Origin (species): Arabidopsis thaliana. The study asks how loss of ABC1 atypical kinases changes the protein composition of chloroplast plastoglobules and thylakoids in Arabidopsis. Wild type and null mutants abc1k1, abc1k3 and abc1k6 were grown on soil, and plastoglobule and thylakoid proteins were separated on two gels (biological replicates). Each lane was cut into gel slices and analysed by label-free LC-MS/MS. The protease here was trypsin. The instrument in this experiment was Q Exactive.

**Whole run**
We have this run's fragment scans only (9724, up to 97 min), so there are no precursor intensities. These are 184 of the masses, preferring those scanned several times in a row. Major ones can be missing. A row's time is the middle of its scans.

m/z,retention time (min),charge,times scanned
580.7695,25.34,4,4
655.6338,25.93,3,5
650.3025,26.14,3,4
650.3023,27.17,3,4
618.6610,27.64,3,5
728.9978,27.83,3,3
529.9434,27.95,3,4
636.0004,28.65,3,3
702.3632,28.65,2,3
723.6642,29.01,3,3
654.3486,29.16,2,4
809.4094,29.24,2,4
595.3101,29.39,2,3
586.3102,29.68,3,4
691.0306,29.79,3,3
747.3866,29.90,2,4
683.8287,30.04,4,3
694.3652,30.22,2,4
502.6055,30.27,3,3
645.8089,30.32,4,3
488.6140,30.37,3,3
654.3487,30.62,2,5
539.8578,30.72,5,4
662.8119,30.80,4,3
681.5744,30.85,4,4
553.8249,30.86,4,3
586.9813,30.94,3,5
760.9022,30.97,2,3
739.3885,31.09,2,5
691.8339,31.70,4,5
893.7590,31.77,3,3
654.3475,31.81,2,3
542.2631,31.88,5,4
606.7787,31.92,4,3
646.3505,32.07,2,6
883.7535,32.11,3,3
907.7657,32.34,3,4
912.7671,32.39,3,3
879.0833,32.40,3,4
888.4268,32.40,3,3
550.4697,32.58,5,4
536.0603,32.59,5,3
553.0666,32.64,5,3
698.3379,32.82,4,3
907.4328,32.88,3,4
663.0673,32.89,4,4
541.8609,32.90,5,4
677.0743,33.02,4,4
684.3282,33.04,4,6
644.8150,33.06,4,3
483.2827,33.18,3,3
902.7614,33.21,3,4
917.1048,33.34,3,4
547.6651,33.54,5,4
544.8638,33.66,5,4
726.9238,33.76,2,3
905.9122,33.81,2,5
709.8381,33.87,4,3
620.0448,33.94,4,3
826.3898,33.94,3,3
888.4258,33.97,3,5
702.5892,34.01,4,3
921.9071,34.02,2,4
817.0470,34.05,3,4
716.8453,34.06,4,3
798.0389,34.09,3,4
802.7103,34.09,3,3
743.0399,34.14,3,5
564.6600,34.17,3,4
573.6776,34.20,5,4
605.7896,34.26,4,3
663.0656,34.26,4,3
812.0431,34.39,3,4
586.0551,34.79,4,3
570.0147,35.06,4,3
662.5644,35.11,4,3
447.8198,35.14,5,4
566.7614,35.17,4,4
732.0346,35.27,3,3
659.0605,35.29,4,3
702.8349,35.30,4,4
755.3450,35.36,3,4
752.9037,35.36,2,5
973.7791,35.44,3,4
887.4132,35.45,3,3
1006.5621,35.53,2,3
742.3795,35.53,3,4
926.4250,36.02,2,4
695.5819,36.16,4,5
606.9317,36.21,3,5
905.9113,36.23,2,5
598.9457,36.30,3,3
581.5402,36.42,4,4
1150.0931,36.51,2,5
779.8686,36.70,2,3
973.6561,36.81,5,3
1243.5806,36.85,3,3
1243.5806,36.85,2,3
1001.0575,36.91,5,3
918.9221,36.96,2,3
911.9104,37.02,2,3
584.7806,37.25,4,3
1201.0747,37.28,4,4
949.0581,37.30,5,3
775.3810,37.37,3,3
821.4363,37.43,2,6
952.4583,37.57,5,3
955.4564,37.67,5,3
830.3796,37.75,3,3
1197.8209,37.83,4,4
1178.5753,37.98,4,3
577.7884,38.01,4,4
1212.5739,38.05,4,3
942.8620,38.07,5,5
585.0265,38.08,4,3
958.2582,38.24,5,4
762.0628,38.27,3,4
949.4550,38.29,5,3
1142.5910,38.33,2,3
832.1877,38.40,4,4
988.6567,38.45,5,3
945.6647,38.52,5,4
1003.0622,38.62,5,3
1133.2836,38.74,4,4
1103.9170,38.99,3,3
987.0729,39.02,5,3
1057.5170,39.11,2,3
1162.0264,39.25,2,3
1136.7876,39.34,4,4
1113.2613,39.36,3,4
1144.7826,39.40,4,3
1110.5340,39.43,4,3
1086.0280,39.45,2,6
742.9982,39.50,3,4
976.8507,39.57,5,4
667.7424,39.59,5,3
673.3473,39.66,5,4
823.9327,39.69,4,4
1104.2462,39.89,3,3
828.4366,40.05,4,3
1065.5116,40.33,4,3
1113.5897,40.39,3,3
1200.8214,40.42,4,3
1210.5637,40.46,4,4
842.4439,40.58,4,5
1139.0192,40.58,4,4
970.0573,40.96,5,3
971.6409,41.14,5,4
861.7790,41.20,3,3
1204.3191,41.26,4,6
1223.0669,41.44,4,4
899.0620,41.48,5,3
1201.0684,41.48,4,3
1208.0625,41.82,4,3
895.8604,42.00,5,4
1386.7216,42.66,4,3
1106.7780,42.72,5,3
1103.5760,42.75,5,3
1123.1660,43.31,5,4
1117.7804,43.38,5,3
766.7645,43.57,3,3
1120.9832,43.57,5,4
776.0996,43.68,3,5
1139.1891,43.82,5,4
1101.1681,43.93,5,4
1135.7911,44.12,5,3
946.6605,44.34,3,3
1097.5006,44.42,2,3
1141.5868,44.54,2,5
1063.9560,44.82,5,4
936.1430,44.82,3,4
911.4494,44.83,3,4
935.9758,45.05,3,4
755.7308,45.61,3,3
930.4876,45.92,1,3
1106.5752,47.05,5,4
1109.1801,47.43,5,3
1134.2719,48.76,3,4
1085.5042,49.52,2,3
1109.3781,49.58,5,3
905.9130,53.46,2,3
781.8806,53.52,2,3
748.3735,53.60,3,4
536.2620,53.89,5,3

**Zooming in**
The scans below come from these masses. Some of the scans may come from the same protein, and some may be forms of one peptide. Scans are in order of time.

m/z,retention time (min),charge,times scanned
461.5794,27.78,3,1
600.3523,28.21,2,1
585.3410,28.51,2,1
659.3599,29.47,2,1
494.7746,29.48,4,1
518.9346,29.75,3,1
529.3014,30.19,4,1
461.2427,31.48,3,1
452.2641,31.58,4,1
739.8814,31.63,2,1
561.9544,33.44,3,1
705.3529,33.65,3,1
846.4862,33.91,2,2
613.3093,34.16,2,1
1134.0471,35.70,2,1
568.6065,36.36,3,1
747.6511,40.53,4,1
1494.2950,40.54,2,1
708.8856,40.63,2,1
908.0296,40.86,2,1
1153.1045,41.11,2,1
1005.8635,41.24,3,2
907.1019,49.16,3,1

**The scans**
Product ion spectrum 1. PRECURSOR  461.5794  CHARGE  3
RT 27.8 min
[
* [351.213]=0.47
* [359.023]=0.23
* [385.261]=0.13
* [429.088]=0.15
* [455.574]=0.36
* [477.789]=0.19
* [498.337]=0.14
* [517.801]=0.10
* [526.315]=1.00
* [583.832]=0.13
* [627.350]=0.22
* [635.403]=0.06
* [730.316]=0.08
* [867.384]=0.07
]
Peaks accounted for: 385.261 -> y3, 498.337 -> y4, 635.403 -> y5, 477.789 -> y7++, 526.315 -> y8++, 351.213 -> y8+++, 583.832 -> y9++, 627.350 -> y10++, 517.801 -> y8-NH3++, 730.316 -> b6-H2O, 867.384 -> b7-H2O, 455.574 -> prec-H2O+++
Peptide candidates: {"ESDPYRHLLPR": "99%"}
Source protein: Phytyl ester synthase 2, chloroplastic (PES2, Q9LW26)

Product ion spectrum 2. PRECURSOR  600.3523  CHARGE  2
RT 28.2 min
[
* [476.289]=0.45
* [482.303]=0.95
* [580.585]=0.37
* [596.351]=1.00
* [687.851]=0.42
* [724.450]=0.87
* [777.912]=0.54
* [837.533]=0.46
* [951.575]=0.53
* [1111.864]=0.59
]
Peaks accounted for: 482.303 -> y4, 596.351 -> y5, 724.450 -> y6, 837.533 -> y7, 951.575 -> y8, 476.289 -> y8++
Peptide candidates: {"TFNLKNPPLR": "99%"}
Source protein: L-ascorbate oxidase (AAO, Q8LPL3)

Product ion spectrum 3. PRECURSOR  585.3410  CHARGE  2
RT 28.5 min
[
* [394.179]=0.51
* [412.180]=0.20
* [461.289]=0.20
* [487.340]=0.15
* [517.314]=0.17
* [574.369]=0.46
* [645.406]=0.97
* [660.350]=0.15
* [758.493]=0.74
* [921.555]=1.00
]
Peaks accounted for: 487.340 -> y4, 574.369 -> y5, 645.406 -> y6, 758.493 -> y7, 921.555 -> y8, 394.179 -> b3-H2O
Peptide candidates: {"FTYLASAIRK": "99%"}
Source protein: Thylakoid lumenal 29 kDa protein, chloroplastic (TL29, P82281)

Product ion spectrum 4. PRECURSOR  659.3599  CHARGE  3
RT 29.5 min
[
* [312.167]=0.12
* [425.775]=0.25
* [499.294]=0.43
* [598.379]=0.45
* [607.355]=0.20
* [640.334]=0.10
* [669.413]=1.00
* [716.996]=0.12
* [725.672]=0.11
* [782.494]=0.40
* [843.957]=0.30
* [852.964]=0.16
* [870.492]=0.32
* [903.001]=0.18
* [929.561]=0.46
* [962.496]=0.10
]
Peaks accounted for: 499.294 -> y5, 598.379 -> y6, 669.413 -> y7, 782.494 -> y8, 929.561 -> y9, 852.964 -> b16++, 312.167 -> y3-NH3, 843.957 -> b16-H2O++
Peptide candidates: {"ATVQEM(ox)KDKFIAVGLGPR": "90%"}
Source protein: Thylakoid lumenal 29 kDa protein, chloroplastic (TL29, P82281)

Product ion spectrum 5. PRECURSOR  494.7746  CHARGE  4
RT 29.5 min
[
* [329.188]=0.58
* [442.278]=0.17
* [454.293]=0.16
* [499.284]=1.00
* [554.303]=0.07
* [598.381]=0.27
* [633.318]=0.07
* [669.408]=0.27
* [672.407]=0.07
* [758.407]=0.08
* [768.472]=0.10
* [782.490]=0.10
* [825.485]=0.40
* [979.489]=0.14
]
Peaks accounted for: 329.188 -> y3, 442.278 -> y4, 669.408 -> y7, 782.490 -> y8
Peptide candidates: {"ATVQEM(ox)KDKFIAVGLGPR": "60%", "anything else": "40%"}
Source protein: Thylakoid lumenal 29 kDa protein, chloroplastic (TL29, P82281), if the peptide is right

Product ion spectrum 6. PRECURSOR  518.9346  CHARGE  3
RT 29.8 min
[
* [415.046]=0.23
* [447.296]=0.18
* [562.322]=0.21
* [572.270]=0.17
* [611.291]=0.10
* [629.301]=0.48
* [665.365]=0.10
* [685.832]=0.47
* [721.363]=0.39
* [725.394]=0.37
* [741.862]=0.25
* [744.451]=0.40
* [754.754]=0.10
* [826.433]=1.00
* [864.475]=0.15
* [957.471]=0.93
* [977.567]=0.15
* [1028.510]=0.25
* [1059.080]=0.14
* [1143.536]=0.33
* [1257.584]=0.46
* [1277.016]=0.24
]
Peaks accounted for: 447.296 -> y4, 562.322 -> y5, 725.394 -> y6, 826.433 -> y7, 957.471 -> y8, 1028.510 -> y9, 1143.536 -> y10, 572.270 -> y10++, 1257.584 -> y11, 629.301 -> y11++, 685.832 -> y12++, 721.363 -> y13++
Peptide candidates: {"LALNDAMTYDKATK": "99%"}
Source protein: Thylakoid lumenal 29 kDa protein, chloroplastic (TL29, P82281)

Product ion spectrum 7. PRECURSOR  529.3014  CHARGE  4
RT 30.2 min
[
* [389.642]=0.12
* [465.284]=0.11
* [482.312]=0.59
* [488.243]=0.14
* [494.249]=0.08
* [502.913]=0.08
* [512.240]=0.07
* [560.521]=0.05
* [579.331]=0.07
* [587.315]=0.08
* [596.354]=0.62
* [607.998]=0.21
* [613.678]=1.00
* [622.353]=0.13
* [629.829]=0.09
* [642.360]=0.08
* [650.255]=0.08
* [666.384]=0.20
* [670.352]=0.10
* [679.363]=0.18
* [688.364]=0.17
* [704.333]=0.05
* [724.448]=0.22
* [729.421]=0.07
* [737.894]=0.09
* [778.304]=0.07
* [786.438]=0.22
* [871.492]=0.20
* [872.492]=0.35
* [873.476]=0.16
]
Against scan 2, the neutral mass is about 914.49 Da heavier. Shared peaks include scan 2's y4, y5 and y6.
Peaks accounted for: 482.312 -> y4, 596.354 -> y5, 724.448 -> y6, 786.438 -> y13++, 871.492 -> y15++, 613.678 -> y16+++, 465.284 -> y4-NH3, 579.331 -> y5-NH3, 512.240 -> internal PGIDE
Peptide candidates: {"FKPGIDEKTFNLKNPPLR": "90%"}
Source protein: L-ascorbate oxidase (AAO, Q8LPL3)

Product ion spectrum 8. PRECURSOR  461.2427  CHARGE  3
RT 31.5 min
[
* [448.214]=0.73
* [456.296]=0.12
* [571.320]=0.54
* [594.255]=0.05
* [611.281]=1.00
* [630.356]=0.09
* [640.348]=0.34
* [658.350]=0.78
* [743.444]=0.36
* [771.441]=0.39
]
Peaks accounted for: 448.214 -> y4, 611.281 -> y5, 456.296 -> b4, 571.320 -> b5, 658.350 -> b6, 771.441 -> b7, 594.255 -> y5-NH3, 640.348 -> b6-H2O, 630.356 -> a6, 743.444 -> a7
Peptide candidates: {"RSLVDSLYGTDR": "90%"}
Source protein: Probable plastid-lipid-associated protein 2, chloroplastic (PAP2, O49629)

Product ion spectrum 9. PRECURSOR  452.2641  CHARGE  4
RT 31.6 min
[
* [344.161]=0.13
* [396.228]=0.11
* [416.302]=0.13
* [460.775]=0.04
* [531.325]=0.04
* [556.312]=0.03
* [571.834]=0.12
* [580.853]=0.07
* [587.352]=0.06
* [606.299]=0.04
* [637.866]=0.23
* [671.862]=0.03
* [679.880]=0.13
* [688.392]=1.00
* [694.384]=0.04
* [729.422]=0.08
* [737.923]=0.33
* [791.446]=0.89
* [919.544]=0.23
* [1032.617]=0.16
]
Peaks accounted for: 416.302 -> y3, 531.325 -> y4, 694.384 -> y5, 791.446 -> y6, 396.228 -> y6++, 919.544 -> y7, 1032.617 -> y8, 580.853 -> y9++, 637.866 -> y10++, 688.392 -> y11++, 737.923 -> y12++, 571.834 -> y9-H2O++, 679.880 -> y11-NH3++, 729.422 -> y12-NH3++, 344.161 -> internal TNQ
Peptide candidates: {"AFLVTNQLKPYDKLR": "99%"}
Source protein: Zeta-carotene desaturase, chloroplastic/chromoplastic (ZDS1, Q38893)

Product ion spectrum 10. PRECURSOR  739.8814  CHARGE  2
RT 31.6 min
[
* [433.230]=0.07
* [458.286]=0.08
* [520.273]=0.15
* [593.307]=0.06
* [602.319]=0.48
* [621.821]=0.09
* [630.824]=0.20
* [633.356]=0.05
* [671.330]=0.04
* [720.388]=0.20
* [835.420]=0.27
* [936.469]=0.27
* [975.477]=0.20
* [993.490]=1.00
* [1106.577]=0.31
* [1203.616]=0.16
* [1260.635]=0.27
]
Peaks accounted for: 520.273 -> y5, 633.356 -> y6, 720.388 -> y7, 835.420 -> y8, 936.469 -> y9, 993.490 -> y10, 1106.577 -> y11, 1203.616 -> y12, 602.319 -> y12++, 1260.635 -> y13, 630.824 -> y13++, 975.477 -> y10-H2O, 593.307 -> y12-H2O++, 621.821 -> y13-H2O++
Peptide candidates: {"FAGPLGTN(deam)SISTNAK": "99%"}
Source protein: Probable plastid-lipid-associated protein 2, chloroplastic (PAP2, O49629)

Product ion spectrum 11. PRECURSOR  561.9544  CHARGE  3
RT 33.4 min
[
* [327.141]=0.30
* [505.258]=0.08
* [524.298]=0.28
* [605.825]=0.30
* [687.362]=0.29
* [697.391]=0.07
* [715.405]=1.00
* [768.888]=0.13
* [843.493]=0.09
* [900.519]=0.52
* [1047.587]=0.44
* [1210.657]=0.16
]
Peaks accounted for: 505.258 -> y5, 715.405 -> y7, 843.493 -> y8, 900.519 -> y9, 1047.587 -> y10, 524.298 -> y10++, 1210.657 -> y11, 605.825 -> y11++, 687.362 -> y12++, 768.888 -> y13++, 697.391 -> y7-H2O
Peptide candidates: {"FYYYFGKPIETAGK": "99%"}
Source protein: Phytyl ester synthase 2, chloroplastic (PES2, Q9LW26)

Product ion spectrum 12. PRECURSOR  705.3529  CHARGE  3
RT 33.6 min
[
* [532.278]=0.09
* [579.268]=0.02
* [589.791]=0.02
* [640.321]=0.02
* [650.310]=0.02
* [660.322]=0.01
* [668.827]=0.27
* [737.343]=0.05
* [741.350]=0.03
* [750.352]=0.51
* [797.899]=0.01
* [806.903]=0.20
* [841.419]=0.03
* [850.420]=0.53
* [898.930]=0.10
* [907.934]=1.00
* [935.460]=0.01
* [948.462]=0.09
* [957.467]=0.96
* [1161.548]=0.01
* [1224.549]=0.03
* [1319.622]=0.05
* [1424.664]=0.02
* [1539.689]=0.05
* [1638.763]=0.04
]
Peaks accounted for: 579.268 -> y5, 650.310 -> y6, 737.343 -> y7, 850.420 -> y8, 532.278 -> y10++, 589.791 -> y11++, 640.321 -> y12++, 668.827 -> y13++, 750.352 -> y14++, 806.903 -> y15++, 907.934 -> y17++, 957.467 -> y18++, 1161.548 -> y11-NH3, 1319.622 -> y13-NH3, 660.322 -> y13-NH3++, 741.350 -> y14-H2O++, 797.899 -> y15-H2O++, 841.419 -> y16-H2O++, 898.930 -> y17-H2O++, 948.462 -> y18-H2O++
Peptide candidates: {"SLVDSLYGTDRGLSASSETR": "99%"}
Source protein: Probable plastid-lipid-associated protein 2, chloroplastic (PAP2, O49629)

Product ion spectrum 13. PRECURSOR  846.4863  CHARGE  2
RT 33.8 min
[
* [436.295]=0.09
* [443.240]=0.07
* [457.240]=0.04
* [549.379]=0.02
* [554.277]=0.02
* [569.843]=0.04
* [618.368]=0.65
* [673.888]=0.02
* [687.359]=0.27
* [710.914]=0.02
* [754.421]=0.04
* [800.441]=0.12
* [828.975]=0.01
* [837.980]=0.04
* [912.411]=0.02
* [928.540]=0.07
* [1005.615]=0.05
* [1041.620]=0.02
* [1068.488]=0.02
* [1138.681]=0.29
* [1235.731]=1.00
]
Peaks accounted for: 443.240 -> y4, 687.359 -> y6, 800.441 -> y7, 928.540 -> y8, 1041.620 -> y9, 1138.681 -> y10, 569.843 -> y10++, 1235.731 -> y11, 618.368 -> y11++, 710.914 -> y13++, 754.421 -> y14++, 457.240 -> b5, 1005.615 -> b10, 673.888 -> b13++, 837.980 -> prec-NH3++, 436.295 -> internal PPLK, 549.379 -> internal PPLKL
Peptide candidates: {"ALSGQPPLKLPFPGNR": "99%"}
Source protein: Probable plastid-lipid-associated protein 3, chloroplastic (PAP3, O82291)

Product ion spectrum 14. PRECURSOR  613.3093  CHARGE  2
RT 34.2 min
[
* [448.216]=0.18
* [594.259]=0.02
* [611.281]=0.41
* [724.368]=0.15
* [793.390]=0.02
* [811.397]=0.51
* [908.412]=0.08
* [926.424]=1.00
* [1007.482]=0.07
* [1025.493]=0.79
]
Peaks accounted for: 448.216 -> y4, 611.281 -> y5, 724.368 -> y6, 811.397 -> y7, 926.424 -> y8, 1025.493 -> y9, 594.259 -> y5-NH3, 793.390 -> y7-H2O, 908.412 -> y8-H2O, 1007.482 -> y9-H2O
Peptide candidates: {"SLVDSLYGTDR": "99%"}
Source protein: Probable plastid-lipid-associated protein 2, chloroplastic (PAP2, O49629)

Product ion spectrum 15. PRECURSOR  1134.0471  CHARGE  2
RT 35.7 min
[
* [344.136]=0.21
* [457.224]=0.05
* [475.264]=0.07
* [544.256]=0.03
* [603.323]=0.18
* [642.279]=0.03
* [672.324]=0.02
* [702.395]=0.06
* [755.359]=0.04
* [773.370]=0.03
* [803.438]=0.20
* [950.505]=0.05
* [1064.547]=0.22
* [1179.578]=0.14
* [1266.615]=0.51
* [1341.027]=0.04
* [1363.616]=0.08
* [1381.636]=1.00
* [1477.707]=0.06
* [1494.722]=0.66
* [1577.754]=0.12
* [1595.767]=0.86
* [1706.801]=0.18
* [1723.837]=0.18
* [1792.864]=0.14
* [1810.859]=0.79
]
Peaks accounted for: 475.264 -> y4, 603.323 -> y5, 702.395 -> y6, 803.438 -> y7, 950.505 -> y8, 1064.547 -> y9, 1179.578 -> y10, 1266.615 -> y11, 1381.636 -> y12, 1494.722 -> y13, 1595.767 -> y14, 1723.837 -> y15, 1810.859 -> y16, 544.256 -> b5, 672.324 -> b6, 773.370 -> b7, 1363.616 -> y12-H2O, 1477.707 -> y13-NH3, 1577.754 -> y14-H2O, 1706.801 -> y15-NH3, 1792.864 -> y16-H2O, 755.359 -> b7-H2O
Peptide candidates: {"VDEISQTIDSDNFTVQNSVR": "99%"}
Source protein: Probable plastid-lipid-associated protein 2, chloroplastic (PAP2, O49629)

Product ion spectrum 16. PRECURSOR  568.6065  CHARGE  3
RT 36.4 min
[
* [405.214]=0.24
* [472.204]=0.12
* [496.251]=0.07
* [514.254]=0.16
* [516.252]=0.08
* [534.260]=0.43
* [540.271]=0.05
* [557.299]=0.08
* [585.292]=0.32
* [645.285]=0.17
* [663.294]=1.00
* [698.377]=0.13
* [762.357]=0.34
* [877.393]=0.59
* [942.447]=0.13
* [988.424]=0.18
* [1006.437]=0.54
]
Peaks accounted for: 405.214 -> y3, 534.260 -> y4, 663.294 -> y5, 762.357 -> y6, 877.393 -> y7, 1006.437 -> y8, 514.254 -> b5, 585.292 -> b6, 698.377 -> b7, 942.447 -> b9, 516.252 -> y4-H2O, 645.285 -> y5-H2O, 988.424 -> y8-H2O, 557.299 -> a6
Peptide candidates: {"LAAEEAIEDVEETER": "99%"}
Source protein: Probable plastid-lipid-associated protein 2, chloroplastic (PAP2, O49629)

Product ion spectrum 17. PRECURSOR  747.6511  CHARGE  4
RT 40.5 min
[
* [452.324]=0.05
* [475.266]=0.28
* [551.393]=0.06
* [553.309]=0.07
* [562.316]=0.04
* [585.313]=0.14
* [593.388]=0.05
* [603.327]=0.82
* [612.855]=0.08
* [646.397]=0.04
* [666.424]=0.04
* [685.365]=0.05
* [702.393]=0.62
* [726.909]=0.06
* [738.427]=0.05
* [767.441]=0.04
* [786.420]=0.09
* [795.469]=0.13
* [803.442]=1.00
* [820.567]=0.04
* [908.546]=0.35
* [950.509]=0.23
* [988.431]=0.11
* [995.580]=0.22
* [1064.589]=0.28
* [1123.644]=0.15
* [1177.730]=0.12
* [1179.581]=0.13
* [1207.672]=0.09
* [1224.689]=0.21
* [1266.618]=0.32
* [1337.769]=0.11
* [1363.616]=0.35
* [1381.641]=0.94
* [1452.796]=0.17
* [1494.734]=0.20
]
Against scan 15, the neutral mass is about 720.50 Da heavier. Shared peaks include scan 15's y5, y6, y7, y8, y10, y11, y12 and y13.
Peaks accounted for: 475.266 -> y4, 603.327 -> y5, 702.393 -> y6, 803.442 -> y7, 950.509 -> y8, 1179.581 -> y10, 1266.618 -> y11, 1381.641 -> y12, 1494.734 -> y13, 820.567 -> b8, 1177.730 -> b11, 585.313 -> y5-H2O, 685.365 -> y6-NH3, 786.420 -> y7-NH3, 1363.616 -> y12-H2O, 738.427 -> b14-H2O++, 795.469 -> b15-NH3++, 452.324 -> internal PLIK, 551.393 -> internal PLIKV, 666.424 -> internal PLIKVD
Peptide candidates: {"GIVPLIKVDEISQTIDSDNFTVQNSVR": "90%"}
Source protein: Probable plastid-lipid-associated protein 2, chloroplastic (PAP2, O49629)

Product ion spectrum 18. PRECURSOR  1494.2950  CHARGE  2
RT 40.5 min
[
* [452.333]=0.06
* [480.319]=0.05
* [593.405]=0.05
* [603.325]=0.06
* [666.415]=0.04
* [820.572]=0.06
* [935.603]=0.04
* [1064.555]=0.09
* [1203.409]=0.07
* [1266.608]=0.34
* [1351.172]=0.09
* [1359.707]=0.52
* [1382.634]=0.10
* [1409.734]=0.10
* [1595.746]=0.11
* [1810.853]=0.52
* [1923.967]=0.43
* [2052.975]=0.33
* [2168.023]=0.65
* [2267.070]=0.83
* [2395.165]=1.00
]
The same neutral mass as scan 17, at another charge and at about the same time. The peaks in common include that scan's b8, y5 and y11.
Peaks accounted for: 603.325 -> y5, 1064.555 -> y9, 1266.608 -> y11, 1595.746 -> y14, 1810.853 -> y16, 1923.967 -> y17, 2052.975 -> y18, 2168.023 -> y19, 2267.070 -> y20, 2395.165 -> y21, 1359.707 -> y24++, 480.319 -> b5, 593.405 -> b6, 820.572 -> b8, 935.603 -> b9, 1351.172 -> y24-NH3++
Peptide candidates: {"GIVPLIKVDEISQTIDSDNFTVQNSVR": "90%"}
Source protein: Probable plastid-lipid-associated protein 2, chloroplastic (PAP2, O49629)

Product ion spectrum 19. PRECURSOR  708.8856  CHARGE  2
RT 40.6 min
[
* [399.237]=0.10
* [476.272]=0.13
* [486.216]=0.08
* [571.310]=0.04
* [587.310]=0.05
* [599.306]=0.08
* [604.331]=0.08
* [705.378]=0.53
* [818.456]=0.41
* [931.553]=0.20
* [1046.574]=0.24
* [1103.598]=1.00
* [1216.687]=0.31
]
Peaks accounted for: 476.272 -> y4, 604.331 -> y5, 705.378 -> y6, 818.456 -> y7, 931.553 -> y8, 1046.574 -> y9, 1103.598 -> y10, 1216.687 -> y11, 486.216 -> b5, 599.306 -> b6, 587.310 -> y5-NH3, 571.310 -> a6
Peptide candidates: {"AEIGDLITQLESK": "99%"}
Source protein: Probable plastid-lipid-associated protein 2, chloroplastic (PAP2, O49629)

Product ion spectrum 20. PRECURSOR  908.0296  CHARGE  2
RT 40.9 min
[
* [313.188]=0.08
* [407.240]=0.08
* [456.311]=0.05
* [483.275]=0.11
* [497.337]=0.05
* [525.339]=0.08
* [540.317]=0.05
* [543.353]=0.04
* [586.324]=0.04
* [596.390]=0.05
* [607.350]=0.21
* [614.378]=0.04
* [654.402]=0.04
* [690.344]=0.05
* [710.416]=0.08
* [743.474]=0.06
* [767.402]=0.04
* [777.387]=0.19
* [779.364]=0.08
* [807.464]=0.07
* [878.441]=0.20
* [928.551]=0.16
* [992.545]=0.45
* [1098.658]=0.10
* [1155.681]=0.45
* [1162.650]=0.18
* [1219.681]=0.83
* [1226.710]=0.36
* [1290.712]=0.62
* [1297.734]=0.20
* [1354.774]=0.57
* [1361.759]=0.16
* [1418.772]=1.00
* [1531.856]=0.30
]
Peaks accounted for: 407.240 -> y3, 607.350 -> y5, 807.464 -> y7, 992.545 -> y9, 1162.650 -> y11, 1219.681 -> y12, 1290.712 -> y13, 1361.759 -> y14, 1418.772 -> y15, 1531.856 -> y16, 525.339 -> b6, 710.416 -> b9, 543.353 -> y5-CH4SO, 928.551 -> y9-CH4SO, 1098.658 -> y11-CH4SO, 1155.681 -> y12-CH4SO, 1226.710 -> y13-CH4SO, 1354.774 -> y15-CH4SO, 313.188 -> internal LGAA
Peptide candidates: {"VAILGAAGGIGQSLSLLM(ox)K": "99%"}
Source protein: Malate dehydrogenase 2, peroxisomal (PMDH2, Q9ZP05)

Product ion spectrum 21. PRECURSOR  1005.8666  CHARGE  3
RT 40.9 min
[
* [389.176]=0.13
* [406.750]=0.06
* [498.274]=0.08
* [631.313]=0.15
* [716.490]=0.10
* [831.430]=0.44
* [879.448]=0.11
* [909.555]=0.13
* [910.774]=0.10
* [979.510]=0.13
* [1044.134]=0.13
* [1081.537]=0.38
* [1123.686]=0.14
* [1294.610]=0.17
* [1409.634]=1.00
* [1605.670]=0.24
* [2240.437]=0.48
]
Peaks accounted for: 631.313 -> y5, 831.430 -> y7, 1294.610 -> y11, 1409.634 -> y12
Peptide candidates: {"GIVPLIKVDEISQTIDSDNFTVQNS(fo)VR": "35%", "anything else": "65%"}
Source protein: Probable plastid-lipid-associated protein 2, chloroplastic (PAP2, O49629), if the peptide is right

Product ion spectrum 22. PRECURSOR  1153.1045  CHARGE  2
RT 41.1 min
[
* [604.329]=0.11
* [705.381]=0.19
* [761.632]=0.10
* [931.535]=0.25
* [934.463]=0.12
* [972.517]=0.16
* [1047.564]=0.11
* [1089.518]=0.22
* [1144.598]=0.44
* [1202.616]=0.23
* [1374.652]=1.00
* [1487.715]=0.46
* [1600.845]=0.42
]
Compared with scan 19, the neutral mass is about 888.44 Da heavier. Recurring here: that scan's y5, y6 and y8. Shifted by that mass: that scan's b5 to 1374.652 (b14 here), b6 to 1487.715 (b15 here).
Peaks accounted for: 604.329 -> y5, 705.381 -> y6, 931.535 -> y8, 1089.518 -> b11, 1202.616 -> b12, 1374.652 -> b14, 1487.715 -> b15, 1600.845 -> b16, 1144.598 -> prec-NH3++
Peptide candidates: {"GLSASSETRAEIGDLITQLESK": "90%"}
Source protein: Probable plastid-lipid-associated protein 2, chloroplastic (PAP2, O49629)

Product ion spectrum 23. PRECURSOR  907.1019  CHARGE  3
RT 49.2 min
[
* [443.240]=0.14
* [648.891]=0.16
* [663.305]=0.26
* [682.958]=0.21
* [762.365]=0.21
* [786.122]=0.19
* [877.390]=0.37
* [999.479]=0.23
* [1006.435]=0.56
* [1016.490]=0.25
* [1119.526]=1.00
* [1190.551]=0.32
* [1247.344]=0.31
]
Compared with scan 16, the neutral mass is about 1015.49 Da heavier. Shared peaks include that scan's y5, y6, y7 and y8.
Peaks accounted for: 663.305 -> y5, 762.365 -> y6, 877.390 -> y7, 1006.435 -> y8, 1119.526 -> y9, 1190.551 -> y10, 1016.490 -> b11
Peptide candidates: {"ATDTGEIGSALLAAEEAIEDVEETER": "90%"}
Source protein: Probable plastid-lipid-associated protein 2, chloroplastic (PAP2, O49629)

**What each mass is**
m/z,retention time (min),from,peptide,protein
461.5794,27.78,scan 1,ESDPYRHLLPR,PES2
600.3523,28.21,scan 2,TFNLKNPPLR,AAO
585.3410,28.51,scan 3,FTYLASAIRK,TL29
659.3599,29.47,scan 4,ATVQEM(ox)KDKFIAVGLGPR,TL29
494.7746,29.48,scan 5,ATVQEM(ox)KDKFIAVGLGPR (uncertain),"TL29, if the peptide is right"
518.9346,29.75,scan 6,LALNDAMTYDKATK,TL29
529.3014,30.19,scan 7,FKPGIDEKTFNLKNPPLR,AAO
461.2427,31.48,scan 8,RSLVDSLYGTDR,PAP2
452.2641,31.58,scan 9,AFLVTNQLKPYDKLR,ZDS1
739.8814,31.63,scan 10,FAGPLGTN(deam)SISTNAK,PAP2
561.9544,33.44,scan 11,FYYYFGKPIETAGK,PES2
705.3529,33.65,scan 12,SLVDSLYGTDRGLSASSETR,PAP2
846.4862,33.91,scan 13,ALSGQPPLKLPFPGNR,PAP3
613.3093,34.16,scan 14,SLVDSLYGTDR,PAP2
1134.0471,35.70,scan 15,VDEISQTIDSDNFTVQNSVR,PAP2
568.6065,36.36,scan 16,LAAEEAIEDVEETER,PAP2
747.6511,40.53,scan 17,GIVPLIKVDEISQTIDSDNFTVQNSVR,PAP2
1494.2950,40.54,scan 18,GIVPLIKVDEISQTIDSDNFTVQNSVR,PAP2
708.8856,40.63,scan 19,AEIGDLITQLESK,PAP2
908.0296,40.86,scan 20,VAILGAAGGIGQSLSLLM(ox)K,PMDH2
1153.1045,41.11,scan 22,GLSASSETRAEIGDLITQLESK,PAP2
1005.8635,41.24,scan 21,GIVPLIKVDEISQTIDSDNFTVQNS(fo)VR (only a guess),"PAP2, if the peptide is right"
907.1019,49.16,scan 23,ATDTGEIGSALLAAEEAIEDVEETER,PAP2

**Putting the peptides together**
- Scans 1 and 11: 2 peptides of Phytyl ester synthase 2, chloroplastic (PES2, Q9LW26). These scans cover residues 627-640 and 673-683 of its 701 residues.
- Scans 2 and 7: 2 peptides of L-ascorbate oxidase (AAO, Q8LPL3). These scans cover residues 483-500 of its 573 residues.
- Scans 3, 4 and 6: 3 peptides of Thylakoid lumenal 29 kDa protein, chloroplastic (TL29, P82281). These scans cover residues 119-132, 193-202 and 250-267 of its 349 residues. Scan 5 may belong here too.
- Scans 8, 10, 12, 14, 15, 16, 17, 18, 19, 22 and 23: 10 peptides of Probable plastid-lipid-associated protein 2, chloroplastic (PAP2, O49629). These scans cover residues 60-85, 88-121 and 155-196 of its 310 residues. Scan 21 may belong here too.